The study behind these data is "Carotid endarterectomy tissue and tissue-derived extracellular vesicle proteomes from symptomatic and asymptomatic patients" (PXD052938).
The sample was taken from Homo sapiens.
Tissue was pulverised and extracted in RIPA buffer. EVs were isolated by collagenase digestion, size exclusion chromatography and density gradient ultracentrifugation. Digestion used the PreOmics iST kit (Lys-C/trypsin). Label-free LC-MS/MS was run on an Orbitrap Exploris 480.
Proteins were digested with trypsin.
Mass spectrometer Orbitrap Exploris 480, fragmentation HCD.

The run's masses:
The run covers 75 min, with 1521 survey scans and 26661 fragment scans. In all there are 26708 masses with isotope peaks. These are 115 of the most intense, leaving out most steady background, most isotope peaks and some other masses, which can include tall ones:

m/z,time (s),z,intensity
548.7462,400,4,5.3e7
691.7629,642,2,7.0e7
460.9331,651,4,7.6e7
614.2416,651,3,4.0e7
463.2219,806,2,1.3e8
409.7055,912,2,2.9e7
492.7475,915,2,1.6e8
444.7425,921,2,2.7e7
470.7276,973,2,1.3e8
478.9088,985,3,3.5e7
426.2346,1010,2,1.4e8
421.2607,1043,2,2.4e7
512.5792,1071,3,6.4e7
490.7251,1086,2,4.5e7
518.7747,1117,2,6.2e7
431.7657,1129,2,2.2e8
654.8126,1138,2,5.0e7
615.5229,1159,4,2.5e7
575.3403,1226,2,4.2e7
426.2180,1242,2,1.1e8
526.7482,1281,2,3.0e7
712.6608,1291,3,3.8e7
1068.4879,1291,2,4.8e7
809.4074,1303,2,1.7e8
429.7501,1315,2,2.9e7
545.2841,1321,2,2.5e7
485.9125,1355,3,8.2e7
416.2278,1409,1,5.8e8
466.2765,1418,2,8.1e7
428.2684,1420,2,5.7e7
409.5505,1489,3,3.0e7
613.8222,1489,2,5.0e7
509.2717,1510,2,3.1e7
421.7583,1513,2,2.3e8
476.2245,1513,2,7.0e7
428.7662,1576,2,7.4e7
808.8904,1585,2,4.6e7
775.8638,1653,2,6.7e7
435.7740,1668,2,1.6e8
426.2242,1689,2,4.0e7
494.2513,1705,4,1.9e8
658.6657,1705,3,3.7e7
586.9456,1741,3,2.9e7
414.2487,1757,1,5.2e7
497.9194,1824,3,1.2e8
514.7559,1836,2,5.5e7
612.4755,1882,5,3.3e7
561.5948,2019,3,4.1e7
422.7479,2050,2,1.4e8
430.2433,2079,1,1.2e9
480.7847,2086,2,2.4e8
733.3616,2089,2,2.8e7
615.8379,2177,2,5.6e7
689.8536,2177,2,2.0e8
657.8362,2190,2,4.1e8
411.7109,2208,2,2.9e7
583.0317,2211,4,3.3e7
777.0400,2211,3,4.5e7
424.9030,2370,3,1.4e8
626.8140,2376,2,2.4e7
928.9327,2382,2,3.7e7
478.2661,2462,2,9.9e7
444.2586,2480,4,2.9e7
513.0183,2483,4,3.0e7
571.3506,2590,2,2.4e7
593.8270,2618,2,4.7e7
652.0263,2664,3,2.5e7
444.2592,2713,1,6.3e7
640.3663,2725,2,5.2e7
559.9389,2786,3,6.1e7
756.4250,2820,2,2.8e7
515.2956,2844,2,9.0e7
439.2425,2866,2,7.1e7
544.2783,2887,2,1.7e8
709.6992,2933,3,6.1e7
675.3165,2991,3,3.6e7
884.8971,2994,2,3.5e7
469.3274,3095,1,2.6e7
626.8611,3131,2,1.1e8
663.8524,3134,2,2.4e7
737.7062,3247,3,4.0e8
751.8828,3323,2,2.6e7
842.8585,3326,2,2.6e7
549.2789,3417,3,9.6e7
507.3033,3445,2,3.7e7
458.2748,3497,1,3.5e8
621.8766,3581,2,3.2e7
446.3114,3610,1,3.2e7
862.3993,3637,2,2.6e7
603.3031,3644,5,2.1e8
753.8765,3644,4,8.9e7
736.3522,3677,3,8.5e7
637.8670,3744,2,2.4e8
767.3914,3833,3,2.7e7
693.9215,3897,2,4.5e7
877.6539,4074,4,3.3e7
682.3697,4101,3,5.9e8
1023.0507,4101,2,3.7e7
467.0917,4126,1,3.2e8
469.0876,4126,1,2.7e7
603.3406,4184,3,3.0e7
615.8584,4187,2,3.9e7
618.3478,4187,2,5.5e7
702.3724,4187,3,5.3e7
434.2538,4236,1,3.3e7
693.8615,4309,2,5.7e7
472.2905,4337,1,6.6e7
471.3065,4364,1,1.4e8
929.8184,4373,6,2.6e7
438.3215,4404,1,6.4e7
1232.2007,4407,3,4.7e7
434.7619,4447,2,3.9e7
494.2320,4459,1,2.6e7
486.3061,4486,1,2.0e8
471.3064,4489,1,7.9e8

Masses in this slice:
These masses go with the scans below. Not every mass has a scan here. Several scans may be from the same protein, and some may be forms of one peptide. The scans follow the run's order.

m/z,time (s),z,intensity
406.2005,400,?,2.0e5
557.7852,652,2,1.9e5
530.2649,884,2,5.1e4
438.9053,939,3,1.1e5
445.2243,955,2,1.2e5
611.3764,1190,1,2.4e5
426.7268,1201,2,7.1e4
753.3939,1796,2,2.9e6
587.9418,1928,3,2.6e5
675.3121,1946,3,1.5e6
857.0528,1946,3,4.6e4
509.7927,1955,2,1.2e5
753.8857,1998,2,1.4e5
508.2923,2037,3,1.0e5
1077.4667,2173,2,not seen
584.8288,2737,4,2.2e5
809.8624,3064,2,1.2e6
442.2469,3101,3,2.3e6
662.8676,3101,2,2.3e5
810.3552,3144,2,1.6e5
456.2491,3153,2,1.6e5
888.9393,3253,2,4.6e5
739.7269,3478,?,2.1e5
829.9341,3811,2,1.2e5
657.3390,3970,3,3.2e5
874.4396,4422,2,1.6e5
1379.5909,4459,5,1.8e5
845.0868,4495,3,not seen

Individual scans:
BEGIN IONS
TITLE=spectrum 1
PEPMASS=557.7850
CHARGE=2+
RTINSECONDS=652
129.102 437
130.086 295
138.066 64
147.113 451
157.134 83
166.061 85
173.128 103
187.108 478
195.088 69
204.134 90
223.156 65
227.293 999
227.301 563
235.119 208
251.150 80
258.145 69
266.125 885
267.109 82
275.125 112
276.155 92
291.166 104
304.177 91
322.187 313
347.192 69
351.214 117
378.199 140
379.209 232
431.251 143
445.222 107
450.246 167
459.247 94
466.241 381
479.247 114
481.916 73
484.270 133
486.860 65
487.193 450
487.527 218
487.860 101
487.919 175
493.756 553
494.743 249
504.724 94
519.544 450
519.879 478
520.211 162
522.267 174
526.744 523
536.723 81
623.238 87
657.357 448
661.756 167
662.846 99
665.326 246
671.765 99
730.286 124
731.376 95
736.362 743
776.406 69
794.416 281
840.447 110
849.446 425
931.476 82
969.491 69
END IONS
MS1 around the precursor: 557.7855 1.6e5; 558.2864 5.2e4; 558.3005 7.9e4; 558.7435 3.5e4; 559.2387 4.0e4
Sequences that fit:
  AGHIAWTSSGK (prob. 99%)
Explained peaks: y1 at 147.113, y2 at 204.134, y3 at 291.166, y4 at 378.199, y5 at 479.247, y6 at 665.326, y7 at 736.362, y8 at 849.446, y9²⁺ at 493.756, y10²⁺ at 522.267, b3 at 266.125, b4 at 379.209, b5 at 450.246, y1-H2O at 129.102, y1-NH3 at 130.086, y2-NH3 at 187.108, a4 at 351.214, internal-HIA at 322.187

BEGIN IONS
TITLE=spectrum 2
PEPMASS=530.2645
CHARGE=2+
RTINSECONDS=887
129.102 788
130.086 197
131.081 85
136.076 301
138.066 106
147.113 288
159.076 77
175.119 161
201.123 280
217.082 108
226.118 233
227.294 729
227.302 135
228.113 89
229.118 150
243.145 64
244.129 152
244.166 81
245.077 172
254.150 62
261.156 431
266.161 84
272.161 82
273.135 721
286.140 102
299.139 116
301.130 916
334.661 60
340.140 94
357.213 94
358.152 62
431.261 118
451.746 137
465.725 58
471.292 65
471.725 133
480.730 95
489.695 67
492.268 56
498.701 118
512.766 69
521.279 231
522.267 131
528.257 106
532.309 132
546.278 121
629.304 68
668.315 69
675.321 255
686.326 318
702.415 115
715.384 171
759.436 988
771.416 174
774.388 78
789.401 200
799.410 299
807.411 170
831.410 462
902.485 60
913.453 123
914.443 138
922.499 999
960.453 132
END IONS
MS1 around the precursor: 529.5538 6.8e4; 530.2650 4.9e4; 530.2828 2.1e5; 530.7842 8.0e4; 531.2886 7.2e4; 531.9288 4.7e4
Sequences that fit:
  VQ[Deamidated]GVEFSHR (prob. 90%)
Explained peaks: y1 at 175.119, y4 at 546.278, y5 at 675.321, y6 at 774.388, y7 at 831.410, y8 at 960.453, y8²⁺ at 480.730, b2 at 229.118, b3 at 286.140, y8-H2O²⁺ at 471.725, a2 at 201.123

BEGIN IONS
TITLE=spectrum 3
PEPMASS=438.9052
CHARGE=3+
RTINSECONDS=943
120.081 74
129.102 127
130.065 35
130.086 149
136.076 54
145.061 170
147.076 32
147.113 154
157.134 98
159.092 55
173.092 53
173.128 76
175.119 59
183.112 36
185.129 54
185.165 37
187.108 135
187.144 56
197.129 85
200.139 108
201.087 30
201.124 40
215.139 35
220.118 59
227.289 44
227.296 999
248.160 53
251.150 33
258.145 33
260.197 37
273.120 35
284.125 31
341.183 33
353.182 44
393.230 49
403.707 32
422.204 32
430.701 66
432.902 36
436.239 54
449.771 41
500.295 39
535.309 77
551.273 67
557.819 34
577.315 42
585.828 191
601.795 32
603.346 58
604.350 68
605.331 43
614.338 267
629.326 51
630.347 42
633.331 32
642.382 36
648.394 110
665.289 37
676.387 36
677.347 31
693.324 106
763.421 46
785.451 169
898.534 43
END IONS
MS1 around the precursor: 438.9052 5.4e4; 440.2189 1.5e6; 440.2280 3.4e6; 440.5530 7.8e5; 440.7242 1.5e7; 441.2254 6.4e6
Sequences that fit:
  SGGNTLHLVSTTK (prob. 99%)
Explained peaks: y1 at 147.113, y2 at 248.160, y4 at 436.239, y5 at 535.309, y6 at 648.394, y7 at 785.451, y7²⁺ at 393.230, y8 at 898.534, y8²⁺ at 449.771, y9²⁺ at 500.295, y11²⁺ at 585.828, y12²⁺ at 614.338, b2 at 145.061, y1-H2O at 129.102, y1-NH3 at 130.086, y11-NH3²⁺ at 577.315, y12-H2O²⁺ at 605.331, prec-H2O³⁺ at 432.902, internal-GNT at 273.120

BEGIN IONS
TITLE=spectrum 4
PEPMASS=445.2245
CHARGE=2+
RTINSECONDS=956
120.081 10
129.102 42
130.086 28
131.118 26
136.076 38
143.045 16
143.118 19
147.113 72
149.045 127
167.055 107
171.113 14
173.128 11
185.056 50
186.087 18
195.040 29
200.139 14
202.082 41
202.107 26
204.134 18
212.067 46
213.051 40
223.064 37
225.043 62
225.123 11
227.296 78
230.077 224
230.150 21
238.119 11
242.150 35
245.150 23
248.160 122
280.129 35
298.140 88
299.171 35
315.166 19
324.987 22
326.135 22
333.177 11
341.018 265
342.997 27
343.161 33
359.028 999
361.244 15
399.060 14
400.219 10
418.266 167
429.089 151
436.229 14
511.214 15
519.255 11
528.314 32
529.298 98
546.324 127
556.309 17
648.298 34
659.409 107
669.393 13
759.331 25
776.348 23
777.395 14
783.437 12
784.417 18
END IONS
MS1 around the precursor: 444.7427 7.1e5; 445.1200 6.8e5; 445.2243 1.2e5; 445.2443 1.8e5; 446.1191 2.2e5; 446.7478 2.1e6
Sequences that fit:
  LQEWEGK (prob. 90%)
Explained peaks: y1 at 147.113, y2 at 204.134, y3 at 333.177, y4 at 519.255, y5 at 648.298, b2 at 242.150, y1-H2O at 129.102, y1-NH3 at 130.086, y3-H2O at 315.166, y6-NH3 at 759.331, b2-NH3 at 225.123

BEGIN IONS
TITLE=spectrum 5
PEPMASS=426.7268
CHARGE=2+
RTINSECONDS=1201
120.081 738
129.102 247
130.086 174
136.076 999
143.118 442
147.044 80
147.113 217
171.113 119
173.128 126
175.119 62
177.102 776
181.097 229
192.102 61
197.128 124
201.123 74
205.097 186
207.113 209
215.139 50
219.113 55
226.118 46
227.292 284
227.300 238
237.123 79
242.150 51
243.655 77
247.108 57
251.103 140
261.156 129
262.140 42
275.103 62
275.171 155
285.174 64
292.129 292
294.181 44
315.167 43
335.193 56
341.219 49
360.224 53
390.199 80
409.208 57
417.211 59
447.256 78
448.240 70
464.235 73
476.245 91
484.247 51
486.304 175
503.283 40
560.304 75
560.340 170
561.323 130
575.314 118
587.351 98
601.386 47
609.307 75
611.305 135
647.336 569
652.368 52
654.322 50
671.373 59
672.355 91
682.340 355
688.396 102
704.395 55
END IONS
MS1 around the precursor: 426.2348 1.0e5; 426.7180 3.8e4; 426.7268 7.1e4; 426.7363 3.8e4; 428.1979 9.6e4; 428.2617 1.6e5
Sequences that fit:
  GLAFESTK (prob. 75%)
Explained peaks: y1 at 147.113, y3 at 335.193, y4 at 464.235, y5 at 611.305, y6 at 682.340, b2 at 171.113, b3 at 242.150, y1-H2O at 129.102, y1-NH3 at 130.086, a2 at 143.118, immonium F at 120.081

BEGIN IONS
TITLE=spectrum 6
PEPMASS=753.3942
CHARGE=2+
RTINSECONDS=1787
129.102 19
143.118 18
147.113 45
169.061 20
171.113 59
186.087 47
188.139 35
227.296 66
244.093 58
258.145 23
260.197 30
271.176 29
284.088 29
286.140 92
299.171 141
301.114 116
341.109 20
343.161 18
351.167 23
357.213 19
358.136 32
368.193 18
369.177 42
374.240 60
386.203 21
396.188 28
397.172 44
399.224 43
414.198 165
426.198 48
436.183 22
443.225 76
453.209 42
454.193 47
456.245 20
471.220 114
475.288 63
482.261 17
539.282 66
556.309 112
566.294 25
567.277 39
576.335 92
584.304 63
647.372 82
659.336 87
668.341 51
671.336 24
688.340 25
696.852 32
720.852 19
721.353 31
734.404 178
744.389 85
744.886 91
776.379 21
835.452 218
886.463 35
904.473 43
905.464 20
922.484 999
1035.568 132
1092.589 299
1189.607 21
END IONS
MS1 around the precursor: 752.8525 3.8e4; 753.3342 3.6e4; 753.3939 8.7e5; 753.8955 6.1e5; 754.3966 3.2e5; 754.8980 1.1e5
Sequences that fit:
  IGQDGISTSATTNLK (prob. 99%)
Explained peaks: y1 at 147.113, y2 at 260.197, y3 at 374.240, y4 at 475.288, y5 at 576.335, y6 at 647.372, y7 at 734.404, y8 at 835.452, y9 at 922.484, y10 at 1035.568, y11 at 1092.589, y13²⁺ at 668.341, y14²⁺ at 696.852, b2 at 171.113, b3 at 299.171, b4 at 414.198, b5 at 471.220, b6 at 584.304, b7 at 671.336, y1-H2O at 129.102, y3-NH3 at 357.213, y9-H2O at 904.473, y9-NH3 at 905.464, y12-H2O at 1189.607, y13-H2O²⁺ at 659.336, y14-NH3²⁺ at 688.340, b4-H2O at 396.188, b4-NH3 at 397.172, b5-H2O at 453.209, b5-NH3 at 454.193, b6-H2O at 566.294, b6-NH3 at 567.277, a2 at 143.118, a3 at 271.176, a4 at 386.203, a5 at 443.225, a6 at 556.309, prec-H2O²⁺ at 744.389, prec-NH3²⁺ at 744.886, internal-GQ at 186.087, internal-QD at 244.093, internal-GIS at 258.145, internal-DGI at 286.140, internal-GQD at 301.114, internal-GQDG at 358.136

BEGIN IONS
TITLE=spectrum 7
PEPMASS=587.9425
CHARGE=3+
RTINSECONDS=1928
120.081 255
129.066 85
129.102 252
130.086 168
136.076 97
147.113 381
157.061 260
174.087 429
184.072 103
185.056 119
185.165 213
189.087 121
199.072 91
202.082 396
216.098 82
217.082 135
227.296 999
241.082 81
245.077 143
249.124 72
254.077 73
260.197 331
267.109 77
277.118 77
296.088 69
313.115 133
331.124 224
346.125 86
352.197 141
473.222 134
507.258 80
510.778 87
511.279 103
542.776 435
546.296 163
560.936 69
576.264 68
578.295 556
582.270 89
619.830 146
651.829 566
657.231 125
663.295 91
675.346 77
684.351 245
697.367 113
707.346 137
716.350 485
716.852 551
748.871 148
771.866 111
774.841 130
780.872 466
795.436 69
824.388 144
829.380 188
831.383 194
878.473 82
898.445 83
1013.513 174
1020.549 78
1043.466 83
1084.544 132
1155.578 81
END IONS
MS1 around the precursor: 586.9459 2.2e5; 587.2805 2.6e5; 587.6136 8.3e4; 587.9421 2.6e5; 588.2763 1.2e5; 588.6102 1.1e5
Sequences that fit:
  NSEEFAAAM[Oxidation]SRYELK (prob. 99%)
Explained peaks: y1 at 147.113, y2 at 260.197, y6 at 795.436, y8 at 1013.513, y8²⁺ at 507.258, y9 at 1084.544, y9²⁺ at 542.776, y10 at 1155.578, y10²⁺ at 578.295, y11²⁺ at 651.829, y12²⁺ at 716.350, y13²⁺ at 780.872, y14²⁺ at 824.388, b2 at 202.082, b3 at 331.124, y1-H2O at 129.102, y1-NH3 at 130.086, y7-CH4SO at 878.473, y9-CH4SO at 1020.549, y9-CH4SO²⁺ at 510.778, y10-CH4SO²⁺ at 546.296, y11-CH4SO²⁺ at 619.830, y12-CH4SO²⁺ at 684.351, y12-H2O²⁺ at 707.346, y13-CH4SO²⁺ at 748.871, y13-H2O²⁺ at 771.866, b2-H2O at 184.072, b2-NH3 at 185.056, b3-H2O at 313.115, a2 at 174.087, prec-NH3³⁺ at 582.270, internal-SE-CO at 189.087, internal-SE-H2O at 199.072, internal-SE at 217.082, internal-EF-CO at 249.124, internal-EF at 277.118, internal-SEE at 346.125, immonium F at 120.081, immonium Y at 136.076, y9-CH4SO²⁺ 13C at 511.279, y12²⁺ 13C at 716.852

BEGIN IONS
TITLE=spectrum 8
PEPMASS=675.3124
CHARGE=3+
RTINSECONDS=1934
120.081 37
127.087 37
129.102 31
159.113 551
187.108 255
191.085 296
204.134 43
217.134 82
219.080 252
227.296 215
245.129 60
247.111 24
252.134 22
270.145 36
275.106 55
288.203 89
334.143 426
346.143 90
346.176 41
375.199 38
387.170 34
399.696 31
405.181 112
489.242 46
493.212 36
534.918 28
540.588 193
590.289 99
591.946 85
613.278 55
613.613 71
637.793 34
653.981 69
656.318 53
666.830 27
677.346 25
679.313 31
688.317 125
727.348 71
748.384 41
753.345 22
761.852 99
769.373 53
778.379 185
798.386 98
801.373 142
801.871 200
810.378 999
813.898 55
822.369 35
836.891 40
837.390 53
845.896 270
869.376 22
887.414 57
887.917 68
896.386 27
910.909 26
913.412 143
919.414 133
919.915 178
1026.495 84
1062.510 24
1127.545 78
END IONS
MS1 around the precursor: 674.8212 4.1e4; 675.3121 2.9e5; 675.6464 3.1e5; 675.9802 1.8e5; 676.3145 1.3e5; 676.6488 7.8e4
Sequences that fit:
  SVM[Oxidation]APFTM[Oxidation]TIDAHTNGNGK (prob. 99%)
Explained peaks: y2 at 204.134, y4 at 375.199, y5 at 489.242, y6 at 590.289, y7 at 727.348, y8 at 798.386, y8²⁺ at 399.696, y9 at 913.412, y10 at 1026.495, y11 at 1127.545, y12²⁺ at 637.793, y13²⁺ at 688.317, y14²⁺ at 761.852, y15²⁺ at 810.378, y16²⁺ at 845.896, y17²⁺ at 919.414, y17³⁺ at 613.278, b2 at 187.108, b3 at 334.143, b4 at 405.181, b17²⁺ at 910.909, y1-H2O at 129.102, y9-NH3 at 896.386, y13-CH4SO²⁺ at 656.318, y13-H2O²⁺ at 679.313, y14-NH3²⁺ at 753.345, y15-CH4SO²⁺ at 778.379, y15-H2O²⁺ at 801.373, y15-NH3²⁺ at 801.871, y16-CH4SO²⁺ at 813.898, y16-H2O²⁺ at 836.891, y16-NH3²⁺ at 837.390, y17-CH4SO²⁺ at 887.414, b3-CH4SO at 270.145, b4-H2O at 387.170, a2 at 159.113, prec-CH4SO³⁺ at 653.981, internal-M[Oxidation]A-CO at 191.085, internal-PF-CO at 217.134, internal-M[Oxidation]A at 219.080, internal-PF at 245.129, internal-VM[Oxidation] at 247.111, internal-PFT at 346.176, internal-PFTM[Oxidation] at 493.212, immonium F at 120.081, y17³⁺ 13C at 613.613, y17-CH4SO²⁺ 13C at 887.917, y17²⁺ 13C at 919.915

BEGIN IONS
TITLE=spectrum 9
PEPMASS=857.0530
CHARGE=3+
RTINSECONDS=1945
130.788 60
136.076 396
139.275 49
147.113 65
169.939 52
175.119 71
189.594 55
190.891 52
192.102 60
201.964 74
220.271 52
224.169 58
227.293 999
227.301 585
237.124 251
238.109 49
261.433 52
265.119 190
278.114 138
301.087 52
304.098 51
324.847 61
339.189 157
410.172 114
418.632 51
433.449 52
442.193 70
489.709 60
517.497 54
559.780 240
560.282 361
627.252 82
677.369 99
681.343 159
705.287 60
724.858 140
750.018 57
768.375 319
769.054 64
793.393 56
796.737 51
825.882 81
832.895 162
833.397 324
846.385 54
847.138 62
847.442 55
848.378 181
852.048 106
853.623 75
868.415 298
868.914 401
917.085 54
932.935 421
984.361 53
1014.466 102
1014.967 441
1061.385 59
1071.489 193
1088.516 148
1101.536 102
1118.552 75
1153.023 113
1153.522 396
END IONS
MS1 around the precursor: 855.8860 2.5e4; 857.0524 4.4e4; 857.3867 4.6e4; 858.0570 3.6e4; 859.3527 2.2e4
Sequences that fit:
  YTYNYEAESSSGVPGTADSRSATR (prob. 99%)
Explained peaks: y1 at 175.119, y6 at 677.369, y6²⁺ at 339.189, y11 at 1118.552, y11²⁺ at 559.780, y14²⁺ at 681.343, y15²⁺ at 724.858, y16²⁺ at 768.375, y17²⁺ at 832.895, y18²⁺ at 868.415, y19²⁺ at 932.935, y20²⁺ at 1014.466, y21²⁺ at 1071.489, y22²⁺ at 1153.023, b2 at 265.119, b5 at 705.287, y11-NH3 at 1101.536, b3-H2O at 410.172, a2 at 237.124, internal-PGTAD at 442.193, immonium Y at 136.076, y18²⁺ 13C at 868.914

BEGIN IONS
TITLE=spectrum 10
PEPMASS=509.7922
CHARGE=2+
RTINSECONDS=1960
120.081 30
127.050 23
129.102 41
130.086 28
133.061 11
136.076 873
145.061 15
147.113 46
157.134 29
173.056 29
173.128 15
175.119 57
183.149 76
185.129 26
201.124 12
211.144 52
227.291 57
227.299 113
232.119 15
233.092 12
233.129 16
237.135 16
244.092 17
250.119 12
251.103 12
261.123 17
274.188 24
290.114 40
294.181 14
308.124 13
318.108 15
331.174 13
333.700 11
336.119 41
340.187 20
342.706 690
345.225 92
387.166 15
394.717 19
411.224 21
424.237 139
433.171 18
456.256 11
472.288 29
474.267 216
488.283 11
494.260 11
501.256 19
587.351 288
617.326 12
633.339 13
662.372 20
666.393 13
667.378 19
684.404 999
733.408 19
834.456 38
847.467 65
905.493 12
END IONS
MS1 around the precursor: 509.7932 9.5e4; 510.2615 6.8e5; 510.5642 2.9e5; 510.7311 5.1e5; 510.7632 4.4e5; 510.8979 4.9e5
Sequences that fit:
  LATALSLSN[Deamidated]K (prob. 75%)
Explained peaks: y1 at 147.113, y6 at 662.372, y7 at 733.408, y8 at 834.456, y9 at 905.493, b2 at 185.129, y1-H2O at 129.102, y1-NH3 at 130.086, a2 at 157.134

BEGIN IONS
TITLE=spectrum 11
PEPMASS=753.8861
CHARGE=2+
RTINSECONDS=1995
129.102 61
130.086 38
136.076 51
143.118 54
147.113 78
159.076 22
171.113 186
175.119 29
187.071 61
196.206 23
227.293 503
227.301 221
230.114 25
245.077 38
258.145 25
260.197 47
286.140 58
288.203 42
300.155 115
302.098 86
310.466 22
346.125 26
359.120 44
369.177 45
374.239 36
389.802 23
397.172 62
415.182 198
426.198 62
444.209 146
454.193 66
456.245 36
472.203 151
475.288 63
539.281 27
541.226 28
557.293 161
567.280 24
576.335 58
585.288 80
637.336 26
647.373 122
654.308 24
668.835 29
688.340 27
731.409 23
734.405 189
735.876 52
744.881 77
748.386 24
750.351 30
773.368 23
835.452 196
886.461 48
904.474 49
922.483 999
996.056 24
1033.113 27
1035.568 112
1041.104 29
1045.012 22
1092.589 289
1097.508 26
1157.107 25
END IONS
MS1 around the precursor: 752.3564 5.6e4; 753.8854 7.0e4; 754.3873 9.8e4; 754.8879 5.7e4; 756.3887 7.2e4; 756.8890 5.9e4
Against scan 6, the neutral mass is about 0.98 Da heavier. The peaks in common include that scan's y4, y5, y6, y7, y8, y9, y10 and y11. Shifted by that mass, divided by the ion's charge: scan 6's b3 to 300.155, b4 to 415.182, b5 to 472.203, b6 to 585.288, y13²⁺ to 668.835.
Sequences that fit:
  IGQ[Deamidated]DGISTSATTNLK (prob. 99%)
Explained peaks: y1 at 147.113, y2 at 260.197, y3 at 374.239, y4 at 475.288, y5 at 576.335, y6 at 647.373, y7 at 734.405, y8 at 835.452, y9 at 922.483, y10 at 1035.568, y11 at 1092.589, y13²⁺ at 668.835, b2 at 171.113, b3 at 300.155, b4 at 415.182, b5 at 472.203, b6 at 585.288, b8 at 773.368, y1-H2O at 129.102, y1-NH3 at 130.086, y9-H2O at 904.474, y14-H2O²⁺ at 688.340, b4-H2O at 397.172, b5-H2O at 454.193, b6-H2O at 567.280, b7-H2O at 654.308, a2 at 143.118, a5 at 444.209, a6 at 557.293, prec-H2O²⁺ at 744.881, internal-SA at 159.076, internal-GQ[Deamidated] at 187.071, internal-Q[Deamidated]D at 245.077, internal-GIS at 258.145, internal-DGI at 286.140, internal-GQ[Deamidated]D at 302.098, internal-GQ[Deamidated]DG at 359.120

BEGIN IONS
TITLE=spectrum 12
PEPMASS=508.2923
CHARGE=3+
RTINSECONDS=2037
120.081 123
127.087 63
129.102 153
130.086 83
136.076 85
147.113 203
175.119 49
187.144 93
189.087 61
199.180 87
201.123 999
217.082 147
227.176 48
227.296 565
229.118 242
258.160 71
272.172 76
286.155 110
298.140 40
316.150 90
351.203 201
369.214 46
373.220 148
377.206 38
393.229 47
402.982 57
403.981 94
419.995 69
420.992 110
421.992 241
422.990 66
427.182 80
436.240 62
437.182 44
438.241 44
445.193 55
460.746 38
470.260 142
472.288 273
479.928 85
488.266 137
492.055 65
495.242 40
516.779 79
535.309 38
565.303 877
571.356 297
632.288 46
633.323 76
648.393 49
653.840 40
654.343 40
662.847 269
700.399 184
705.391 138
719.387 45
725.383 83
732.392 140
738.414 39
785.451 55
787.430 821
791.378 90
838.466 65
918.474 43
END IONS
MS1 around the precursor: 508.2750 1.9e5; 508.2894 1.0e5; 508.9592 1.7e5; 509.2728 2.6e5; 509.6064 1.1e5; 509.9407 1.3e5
Sequences that fit:
  LLSGGNT[Dehydrated]LHLVSTTK (prob. 20%)
  LLS[Dehydrated]GGNTLHLVSTTK (prob. 15%)
The peaks do not settle the modification site.
Explained peaks, assuming the first: y1 at 147.113, y4 at 436.240, y5 at 535.309, y6 at 648.393, y7 at 785.451, y7²⁺ at 393.229, y14²⁺ at 705.391, b2 at 227.176, b8 at 738.414, b9²⁺ at 438.241, y1-H2O at 129.102, y1-NH3 at 130.086, a2 at 199.180

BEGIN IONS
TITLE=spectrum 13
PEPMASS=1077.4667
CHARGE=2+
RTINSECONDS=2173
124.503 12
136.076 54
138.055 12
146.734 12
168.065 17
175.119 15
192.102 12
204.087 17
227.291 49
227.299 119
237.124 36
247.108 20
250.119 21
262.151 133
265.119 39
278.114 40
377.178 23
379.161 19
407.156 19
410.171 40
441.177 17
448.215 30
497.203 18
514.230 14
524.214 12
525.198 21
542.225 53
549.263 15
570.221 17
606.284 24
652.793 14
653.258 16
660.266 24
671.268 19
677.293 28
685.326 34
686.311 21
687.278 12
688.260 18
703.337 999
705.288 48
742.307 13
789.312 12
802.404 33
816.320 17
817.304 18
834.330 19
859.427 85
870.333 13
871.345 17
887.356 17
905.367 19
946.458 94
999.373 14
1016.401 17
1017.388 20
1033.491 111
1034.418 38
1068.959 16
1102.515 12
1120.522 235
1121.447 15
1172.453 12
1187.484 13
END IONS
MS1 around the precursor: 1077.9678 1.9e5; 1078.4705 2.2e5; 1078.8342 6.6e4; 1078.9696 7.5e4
Compared with scan 9, this peptide measures about 415.22 Da lighter. Shared peaks include that scan's b2, b5 and y1. Moved by the same mass: scan 9's y6 to 262.151 (y2 here), y11 to 703.337 (y7 here).
Sequences that fit:
  YTYNYEAESSSGVPGTADSR (prob. 99%)
Explained peaks: y1 at 175.119, y2 at 262.151, y3 at 377.178, y4 at 448.215, y5 at 549.263, y6 at 606.284, y7 at 703.337, y8 at 802.404, y9 at 859.427, y10 at 946.458, y11 at 1033.491, y12 at 1120.522, b2 at 265.119, b4 at 542.225, b5 at 705.288, b6 at 834.330, b7 at 905.367, b8 at 1034.418, b9 at 1121.447, y7-H2O at 685.326, y7-NH3 at 686.311, y12-H2O at 1102.515, b2-H2O at 247.108, b3-H2O at 410.171, b4-H2O at 524.214, b4-NH3 at 525.198, b5-H2O at 687.278, b5-NH3 at 688.260, b6-H2O at 816.320, b6-NH3 at 817.304, b7-H2O at 887.356, b8-H2O at 1016.401, b8-NH3 at 1017.388, a2 at 237.124, a4 at 514.230, a5 at 677.293, prec-NH3²⁺ at 1068.959, internal-YN-CO at 250.119, internal-YN at 278.114, internal-TYN at 379.161, internal-NYE at 407.156, internal-YNY at 441.177, internal-YNYE at 570.221, immonium Y at 136.076

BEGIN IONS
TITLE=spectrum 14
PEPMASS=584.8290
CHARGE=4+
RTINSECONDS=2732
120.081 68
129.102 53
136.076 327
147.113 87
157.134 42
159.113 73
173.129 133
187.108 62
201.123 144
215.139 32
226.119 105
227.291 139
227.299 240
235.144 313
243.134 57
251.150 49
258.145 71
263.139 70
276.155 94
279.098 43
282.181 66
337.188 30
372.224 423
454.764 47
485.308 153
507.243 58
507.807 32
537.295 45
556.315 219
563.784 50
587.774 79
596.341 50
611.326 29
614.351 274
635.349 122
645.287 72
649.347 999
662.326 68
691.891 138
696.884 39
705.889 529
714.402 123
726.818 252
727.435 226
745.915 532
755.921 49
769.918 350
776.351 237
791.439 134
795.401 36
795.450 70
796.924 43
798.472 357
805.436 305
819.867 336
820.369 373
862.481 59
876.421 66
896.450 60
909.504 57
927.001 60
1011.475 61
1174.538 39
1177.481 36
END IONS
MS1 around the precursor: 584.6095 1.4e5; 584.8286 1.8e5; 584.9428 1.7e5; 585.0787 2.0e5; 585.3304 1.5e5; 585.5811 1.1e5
Sequences that fit:
  IREVTQ[Deamidated]RLNGEIQALELPQK (prob. 35%)
  IREVTQRLN[Deamidated]GEIQALELPQK (prob. 20%)
The peaks do not settle the modification site.
Explained peaks, assuming the first: y1 at 147.113, y3 at 372.224, y4 at 485.308, y5 at 614.351, y6 at 727.435, y7 at 798.472, b9²⁺ at 556.315, b11²⁺ at 649.347, b12²⁺ at 705.889, b13²⁺ at 769.918, b14²⁺ at 805.436, b14³⁺ at 537.295, y1-H2O at 129.102, y2-NH3 at 258.145, y5-H2O at 596.341, y8-NH3 at 909.504, y8-H2O²⁺ at 454.764, b12-H2O²⁺ at 696.884, b14-NH3²⁺ at 796.924, internal-VT-CO at 173.129, internal-VT at 201.123, internal-EI-CO at 215.139, internal-PQ at 226.119, internal-EI at 243.134

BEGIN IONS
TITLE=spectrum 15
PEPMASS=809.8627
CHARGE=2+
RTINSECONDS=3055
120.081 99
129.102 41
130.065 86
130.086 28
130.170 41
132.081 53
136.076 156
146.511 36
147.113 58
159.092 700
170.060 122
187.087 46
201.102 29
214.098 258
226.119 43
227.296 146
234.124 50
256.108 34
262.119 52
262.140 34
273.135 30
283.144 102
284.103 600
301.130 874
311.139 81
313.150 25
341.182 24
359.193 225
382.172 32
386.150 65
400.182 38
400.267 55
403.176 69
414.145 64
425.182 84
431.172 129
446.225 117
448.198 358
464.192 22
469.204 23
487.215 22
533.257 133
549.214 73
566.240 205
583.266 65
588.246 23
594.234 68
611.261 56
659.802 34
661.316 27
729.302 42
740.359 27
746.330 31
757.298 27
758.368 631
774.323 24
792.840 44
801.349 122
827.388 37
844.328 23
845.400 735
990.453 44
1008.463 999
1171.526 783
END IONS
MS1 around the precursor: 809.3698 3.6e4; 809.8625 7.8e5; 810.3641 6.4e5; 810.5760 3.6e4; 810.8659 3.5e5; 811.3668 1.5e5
Sequences that fit:
  WNFYYSPQSSPDK (prob. 99%)
Explained peaks: y1 at 147.113, y2 at 262.140, y3 at 359.193, y4 at 446.225, y5 at 533.257, y6 at 661.316, y7 at 758.368, y8 at 845.400, y9 at 1008.463, y10 at 1171.526, y11²⁺ at 659.802, b2 at 301.130, b3 at 448.198, b4 at 611.261, b5 at 774.323, y1-H2O at 129.102, y1-NH3 at 130.086, y3-H2O at 341.182, y7-H2O at 740.359, y8-H2O at 827.388, y9-H2O at 990.453, b2-NH3 at 284.103, b3-NH3 at 431.172, b4-NH3 at 594.234, b5-NH3 at 757.298, b6-NH3 at 844.328, a2 at 273.135, a4 at 583.266, a5 at 746.330, prec-NH3²⁺ at 801.349, internal-PQ at 226.119, internal-NF-CO at 234.124, internal-NF at 262.119, internal-FY-CO at 283.144, internal-FY at 311.139, internal-SPQ at 313.150, internal-SPQS at 400.182, internal-NFY at 425.182, internal-NFYY at 588.246, immonium F at 120.081, immonium Y at 136.076, immonium W at 159.092

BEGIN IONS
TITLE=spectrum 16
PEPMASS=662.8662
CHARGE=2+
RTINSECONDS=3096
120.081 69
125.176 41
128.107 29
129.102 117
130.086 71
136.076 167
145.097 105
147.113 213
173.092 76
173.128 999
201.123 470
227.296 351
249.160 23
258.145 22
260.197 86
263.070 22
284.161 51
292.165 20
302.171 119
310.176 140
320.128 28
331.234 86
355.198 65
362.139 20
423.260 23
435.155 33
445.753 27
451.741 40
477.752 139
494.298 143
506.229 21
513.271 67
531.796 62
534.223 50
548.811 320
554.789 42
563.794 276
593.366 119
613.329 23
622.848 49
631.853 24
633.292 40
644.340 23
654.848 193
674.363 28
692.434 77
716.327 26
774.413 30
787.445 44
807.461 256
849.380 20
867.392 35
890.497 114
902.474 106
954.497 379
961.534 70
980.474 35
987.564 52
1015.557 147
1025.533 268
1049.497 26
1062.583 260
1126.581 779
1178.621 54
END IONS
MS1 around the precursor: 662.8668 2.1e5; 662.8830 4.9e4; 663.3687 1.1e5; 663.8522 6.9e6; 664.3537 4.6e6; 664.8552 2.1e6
Sequences that fit:
  LDFREIQIYK (prob. 98%)
Explained peaks: y1 at 147.113, y2 at 310.176, y3 at 423.260, y8²⁺ at 548.811, b6 at 774.413, b7 at 902.474, b7²⁺ at 451.741, b8 at 1015.557, b9 at 1178.621, y1-H2O at 129.102, y1-NH3 at 130.086, y2-H2O at 292.165, a2 at 201.123, a8 at 987.564, immonium F at 120.081, immonium Y at 136.076
Probable co-eluting peptide: TVTAM[Oxidation]DVVYALK (2+, m/z 663.85): y2 at 260.197, b3 at 302.171, y3 at 331.234, y4 at 494.298, y5 at 593.366, y6 at 692.434, y7 at 807.461, y8 at 954.497, y9 at 1025.533, y10 at 1126.581

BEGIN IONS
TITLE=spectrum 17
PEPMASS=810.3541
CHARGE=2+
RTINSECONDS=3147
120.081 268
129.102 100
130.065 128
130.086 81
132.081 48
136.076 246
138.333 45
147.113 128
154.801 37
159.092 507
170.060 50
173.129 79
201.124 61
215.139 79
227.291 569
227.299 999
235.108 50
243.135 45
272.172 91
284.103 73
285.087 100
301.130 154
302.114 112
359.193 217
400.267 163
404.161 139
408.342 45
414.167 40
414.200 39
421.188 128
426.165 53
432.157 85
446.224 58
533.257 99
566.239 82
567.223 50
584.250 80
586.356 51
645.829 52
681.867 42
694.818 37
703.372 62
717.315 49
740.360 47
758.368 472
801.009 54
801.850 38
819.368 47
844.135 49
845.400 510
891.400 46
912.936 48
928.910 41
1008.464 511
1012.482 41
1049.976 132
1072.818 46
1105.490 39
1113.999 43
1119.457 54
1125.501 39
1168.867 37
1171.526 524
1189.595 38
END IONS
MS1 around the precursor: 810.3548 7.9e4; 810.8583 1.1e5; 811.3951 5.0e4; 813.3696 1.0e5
Compared with scan 15, this peptide measures about 0.98 Da heavier. The peaks in common include scan 15's y1, y3, y4, y5, y7, y8, y9 and y10. Moved by the same mass: scan 15's b2 to 302.114.
Sequences that fit:
  WN[Deamidated]FYYSPQSSPDK (prob. 98%)
Explained peaks: y1 at 147.113, y3 at 359.193, y4 at 446.224, y5 at 533.257, y7 at 758.368, y8 at 845.400, y9 at 1008.464, y10 at 1171.526, y12²⁺ at 717.315, b2 at 302.114, y1-H2O at 129.102, y1-NH3 at 130.086, y7-H2O at 740.360, y8-H2O²⁺ at 414.200, b2-H2O at 284.103, b2-NH3 at 285.087, b3-NH3 at 432.157, a3 at 421.188, internal-YYS at 414.167, internal-N[Deamidated]FY at 426.165, immonium F at 120.081, immonium Y at 136.076, immonium W at 159.092

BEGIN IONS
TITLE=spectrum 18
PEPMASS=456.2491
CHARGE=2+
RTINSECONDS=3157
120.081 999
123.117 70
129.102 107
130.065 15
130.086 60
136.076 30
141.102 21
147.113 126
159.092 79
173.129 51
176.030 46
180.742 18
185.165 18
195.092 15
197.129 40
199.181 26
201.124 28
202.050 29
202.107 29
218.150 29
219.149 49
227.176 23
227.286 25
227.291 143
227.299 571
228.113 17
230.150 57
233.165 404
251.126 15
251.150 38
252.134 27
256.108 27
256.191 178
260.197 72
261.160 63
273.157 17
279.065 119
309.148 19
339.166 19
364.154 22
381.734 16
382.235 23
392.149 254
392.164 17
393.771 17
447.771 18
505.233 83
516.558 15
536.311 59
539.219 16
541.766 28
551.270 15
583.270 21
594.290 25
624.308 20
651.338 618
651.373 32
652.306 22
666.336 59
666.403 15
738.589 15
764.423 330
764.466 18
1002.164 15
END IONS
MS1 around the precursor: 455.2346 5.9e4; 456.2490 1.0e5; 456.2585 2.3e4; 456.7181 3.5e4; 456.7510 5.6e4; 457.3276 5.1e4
Sequences that fit:
  FLDM[Dioxidation]LIK (prob. 90%)
Explained peaks: y1 at 147.113, y2 at 260.197, y4 at 536.311, y5 at 651.338, y6 at 764.423, b2 at 261.160, b4 at 539.219, b5 at 652.306, y1-H2O at 129.102, y1-NH3 at 130.086, a2 at 233.165, a5 at 624.308, internal-LI-CO at 199.181, internal-LI at 227.176, internal-DM[Dioxidation] at 279.065, internal-LDM[Dioxidation] at 392.149, internal-LDM[Dioxidation]L at 505.233, immonium F at 120.081

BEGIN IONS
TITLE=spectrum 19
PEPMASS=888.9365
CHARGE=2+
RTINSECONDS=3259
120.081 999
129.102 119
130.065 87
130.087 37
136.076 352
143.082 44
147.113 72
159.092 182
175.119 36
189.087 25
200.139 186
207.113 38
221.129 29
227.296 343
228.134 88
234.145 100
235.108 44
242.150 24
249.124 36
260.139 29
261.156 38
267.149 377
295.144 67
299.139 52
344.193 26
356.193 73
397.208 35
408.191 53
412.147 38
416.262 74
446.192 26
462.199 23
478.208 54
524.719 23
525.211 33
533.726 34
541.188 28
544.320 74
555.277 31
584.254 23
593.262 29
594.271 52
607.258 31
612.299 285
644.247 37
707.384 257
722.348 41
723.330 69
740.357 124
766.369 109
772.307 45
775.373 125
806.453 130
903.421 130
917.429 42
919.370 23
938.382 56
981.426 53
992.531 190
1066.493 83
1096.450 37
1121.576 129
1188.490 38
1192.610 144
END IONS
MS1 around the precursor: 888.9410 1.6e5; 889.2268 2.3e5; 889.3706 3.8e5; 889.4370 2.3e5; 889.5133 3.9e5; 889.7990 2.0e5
Sequences that fit:
  NLQNN[Deamidated]AEWVYQGAIR (prob. 55%)
  NLQN[Deamidated]NAEWVYQGAIR (prob. 40%)
The peaks do not settle the modification site.
Explained peaks, assuming the first: y1 at 175.119, y4 at 416.262, y5 at 544.320, y6 at 707.384, y7 at 806.453, y8 at 992.531, y9 at 1121.576, y10 at 1192.610, y13²⁺ at 775.373, b2 at 228.134, b3 at 356.193, y13-H2O²⁺ at 766.369, a2 at 200.139, internal-GAI at 242.150, immonium Y at 136.076, immonium W at 159.092

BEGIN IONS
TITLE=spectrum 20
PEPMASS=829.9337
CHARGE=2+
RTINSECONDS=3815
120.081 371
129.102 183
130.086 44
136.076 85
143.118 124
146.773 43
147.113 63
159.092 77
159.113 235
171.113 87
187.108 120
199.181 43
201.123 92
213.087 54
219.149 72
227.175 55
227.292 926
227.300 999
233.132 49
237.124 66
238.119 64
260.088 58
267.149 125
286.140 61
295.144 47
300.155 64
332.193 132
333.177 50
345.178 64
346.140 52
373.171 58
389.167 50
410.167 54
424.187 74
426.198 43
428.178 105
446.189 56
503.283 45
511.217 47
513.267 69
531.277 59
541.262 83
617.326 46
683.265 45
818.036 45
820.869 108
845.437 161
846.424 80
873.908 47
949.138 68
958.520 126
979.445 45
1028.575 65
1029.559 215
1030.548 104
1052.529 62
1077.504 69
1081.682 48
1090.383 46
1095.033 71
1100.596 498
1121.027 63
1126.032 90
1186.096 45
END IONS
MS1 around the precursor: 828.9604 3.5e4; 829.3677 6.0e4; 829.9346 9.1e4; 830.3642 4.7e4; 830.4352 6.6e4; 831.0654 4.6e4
Sequences that fit:
  SVSDGIAALDLNAVAN[Deamidated]K (prob. 75%)
  SVSDGIAALDLN[Deamidated]AVANK (prob. 15%)
The peaks do not settle the modification site.
Explained peaks, assuming the first: y1 at 147.113, y3 at 333.177, y5 at 503.283, y6 at 617.326, y8 at 845.437, y9 at 958.520, y10 at 1029.559, y11 at 1100.596, b2 at 187.108, b4 at 389.167, b5 at 446.189, y1-H2O at 129.102, y1-NH3 at 130.086, b5-H2O at 428.178, b6-H2O at 541.262, a2 at 159.113, internal-SDG at 260.088, internal-DGI at 286.140, internal-ALD at 300.155, internal-SDGI at 373.171

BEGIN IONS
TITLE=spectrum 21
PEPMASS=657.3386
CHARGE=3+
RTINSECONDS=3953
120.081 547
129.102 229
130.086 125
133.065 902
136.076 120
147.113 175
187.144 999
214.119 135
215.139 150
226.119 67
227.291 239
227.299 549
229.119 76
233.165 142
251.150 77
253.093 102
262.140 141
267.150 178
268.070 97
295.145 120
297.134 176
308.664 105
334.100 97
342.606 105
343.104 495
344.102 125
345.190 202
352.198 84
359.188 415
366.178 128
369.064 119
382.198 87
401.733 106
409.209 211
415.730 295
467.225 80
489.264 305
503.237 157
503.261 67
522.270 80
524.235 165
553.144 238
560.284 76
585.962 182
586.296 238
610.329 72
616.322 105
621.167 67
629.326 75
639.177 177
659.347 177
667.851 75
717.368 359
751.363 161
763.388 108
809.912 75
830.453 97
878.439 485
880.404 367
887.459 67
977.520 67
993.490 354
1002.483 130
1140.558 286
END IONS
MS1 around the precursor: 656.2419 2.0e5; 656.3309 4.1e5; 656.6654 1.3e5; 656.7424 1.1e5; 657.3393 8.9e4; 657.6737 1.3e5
Sequences that fit:
  TIHDLHLFIENIDFN[Deamidated]K (prob. 99%)
Explained peaks: y1 at 147.113, y2 at 262.140, y3 at 409.209, y4 at 524.235, y6 at 751.363, y7 at 880.404, y8 at 993.490, y9 at 1140.558, y13²⁺ at 809.912, y14²⁺ at 878.439, y14³⁺ at 585.962, b2 at 215.139, b3 at 352.198, b4 at 467.225, b6 at 717.368, b6²⁺ at 359.188, b7 at 830.453, b7²⁺ at 415.730, b8 at 977.520, b8²⁺ at 489.264, b10²⁺ at 610.329, y1-H2O at 129.102, y1-NH3 at 130.086, a2 at 187.144, internal-DL at 229.119, internal-IH at 251.150, internal-HD at 253.093, internal-IHD at 366.178, internal-HDLH at 503.237, immonium F at 120.081, y14³⁺ 13C at 586.296

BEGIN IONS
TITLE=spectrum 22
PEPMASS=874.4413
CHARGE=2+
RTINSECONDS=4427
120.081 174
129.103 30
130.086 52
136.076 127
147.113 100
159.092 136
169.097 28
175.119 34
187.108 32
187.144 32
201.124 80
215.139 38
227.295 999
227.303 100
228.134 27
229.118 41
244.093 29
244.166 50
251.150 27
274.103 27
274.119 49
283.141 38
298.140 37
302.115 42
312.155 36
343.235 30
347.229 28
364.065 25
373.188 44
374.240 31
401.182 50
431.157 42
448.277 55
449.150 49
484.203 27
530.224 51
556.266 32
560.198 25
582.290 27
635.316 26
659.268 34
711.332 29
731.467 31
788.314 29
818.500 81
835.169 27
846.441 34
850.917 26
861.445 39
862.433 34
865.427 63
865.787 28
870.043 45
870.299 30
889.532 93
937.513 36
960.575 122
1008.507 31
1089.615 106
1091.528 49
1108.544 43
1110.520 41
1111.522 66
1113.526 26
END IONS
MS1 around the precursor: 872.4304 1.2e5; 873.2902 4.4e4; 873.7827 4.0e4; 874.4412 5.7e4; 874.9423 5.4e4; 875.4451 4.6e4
Sequences that fit:
  VN[Deamidated]WEEEAASGLLTSLK (prob. 98%)
Explained peaks: y1 at 147.113, y3 at 347.229, y4 at 448.277, y7 at 731.467, y8 at 818.500, y9 at 889.532, y10 at 960.575, y11 at 1089.615, b3 at 401.182, b4 at 530.224, b5 at 659.268, b6 at 788.314, y1-H2O at 129.103, y1-NH3 at 130.086, a2 at 187.108, a3 at 373.188, internal-N[Deamidated]WE at 431.157, internal-N[Deamidated]WEE at 560.198, immonium W at 159.092

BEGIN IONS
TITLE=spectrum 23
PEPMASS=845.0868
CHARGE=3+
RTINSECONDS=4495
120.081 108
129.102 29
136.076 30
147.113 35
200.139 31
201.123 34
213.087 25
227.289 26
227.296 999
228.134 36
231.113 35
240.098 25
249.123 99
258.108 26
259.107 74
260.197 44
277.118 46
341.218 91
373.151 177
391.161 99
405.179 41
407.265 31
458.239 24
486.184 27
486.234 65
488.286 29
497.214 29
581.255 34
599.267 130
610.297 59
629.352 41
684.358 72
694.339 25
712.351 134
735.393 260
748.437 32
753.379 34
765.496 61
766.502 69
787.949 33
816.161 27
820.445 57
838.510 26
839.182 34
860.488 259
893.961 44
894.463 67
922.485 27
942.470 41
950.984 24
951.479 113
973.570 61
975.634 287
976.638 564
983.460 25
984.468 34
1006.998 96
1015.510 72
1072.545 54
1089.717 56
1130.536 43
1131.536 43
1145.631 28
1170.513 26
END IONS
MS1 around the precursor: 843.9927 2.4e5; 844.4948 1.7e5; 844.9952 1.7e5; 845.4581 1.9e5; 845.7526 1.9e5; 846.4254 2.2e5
Sequences that fit:
  EFNLQN[Deamidated]M[Oxidation]GLPDFHIPENLFLK (prob. 80%)
  EFNLQ[Deamidated]NM[Oxidation]GLPDFHIPENLFLK (prob. 20%)
The peaks do not settle the modification site.
Explained peaks, assuming the first: y1 at 147.113, y2 at 260.197, y3 at 407.265, y7 at 860.488, y8 at 973.570, y10²⁺ at 629.352, y12²⁺ at 735.393, y14²⁺ at 820.445, y15²⁺ at 893.961, y16²⁺ at 951.479, y17²⁺ at 1015.510, b2 at 277.118, b3 at 391.161, y1-H2O at 129.102, y16-H2O²⁺ at 942.470, y17-NH3²⁺ at 1006.998, b2-H2O at 259.107, b3-H2O at 373.151, b4-H2O at 486.234, a2 at 249.123, internal-NLFL at 488.286, internal-PDFH at 497.214, internal-PDFHI at 610.297, immonium F at 120.081, y15²⁺ 13C at 894.463

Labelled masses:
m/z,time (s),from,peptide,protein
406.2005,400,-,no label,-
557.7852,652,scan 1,AGHIAWTSSGK,APOB
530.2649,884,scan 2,VQ[Deamidated]GVEFSHR,APOB
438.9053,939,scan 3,SGGNTLHLVSTTK,APOB
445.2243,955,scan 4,LQEWEGK,APOB
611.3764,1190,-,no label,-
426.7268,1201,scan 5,GLAFESTK (uncertain),"APOB, if the peptide is right"
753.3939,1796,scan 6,IGQDGISTSATTNLK,APOB
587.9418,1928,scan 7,NSEEFAAAM[Oxidation]SRYELK,APOB
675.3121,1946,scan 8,SVM[Oxidation]APFTM[Oxidation]TIDAHTNGNGK,APOB
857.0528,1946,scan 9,YTYNYEAESSSGVPGTADSRSATR,APOB
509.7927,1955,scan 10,LATALSLSN[Deamidated]K (uncertain),"APOB, if the peptide is right"
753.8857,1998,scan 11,IGQ[Deamidated]DGISTSATTNLK,APOB
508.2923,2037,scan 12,LLSGGNT[Dehydrated]LHLVSTTK (only a guess),"APOB, if the peptide is right"
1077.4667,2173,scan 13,YTYNYEAESSSGVPGTADSR,APOB
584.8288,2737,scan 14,IREVTQ[Deamidated]RLNGEIQALELPQK (only a guess),"APOB, if the peptide is right"
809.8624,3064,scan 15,WNFYYSPQSSPDK,APOB
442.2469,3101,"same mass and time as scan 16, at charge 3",LDFREIQIYK,APOB
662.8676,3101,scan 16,LDFREIQIYK,APOB
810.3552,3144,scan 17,WN[Deamidated]FYYSPQSSPDK,APOB
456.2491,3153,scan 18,FLDM[Dioxidation]LIK,APOB
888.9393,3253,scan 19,NLQNN[Deamidated]AEWVYQGAIR (site uncertain),APOB
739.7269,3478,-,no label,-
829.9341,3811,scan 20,SVSDGIAALDLNAVAN[Deamidated]K (site uncertain),APOB
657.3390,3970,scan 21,TIHDLHLFIENIDFN[Deamidated]K,APOB
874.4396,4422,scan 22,VN[Deamidated]WEEEAASGLLTSLK,APOB
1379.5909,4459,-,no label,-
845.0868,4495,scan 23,EFNLQN[Deamidated]M[Oxidation]GLPDFHIPENLFLK (site uncertain),APOB

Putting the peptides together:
- Scans 1, 2, 3, 4, 6, 7, 8, 9, 11, 13, 15, 16, 17, 18, 19, 20, 21, 22 and 23: 17 peptides of Apolipoprotein B-100 (APOB, P04114). These scans cover residues 52-75, 118-132, 937-949, 1260-1280, 1647-1661, 1859-1867, 1898-1916, 2225-2240, 2419-2425, 2916-2926, 3763-3772, 3830-3846, 3967-3973, 4022-4034, 4056-4071 and 4107-4121 of its 4563 residues. Scans 5, 10, 12 and 14 may belong here too.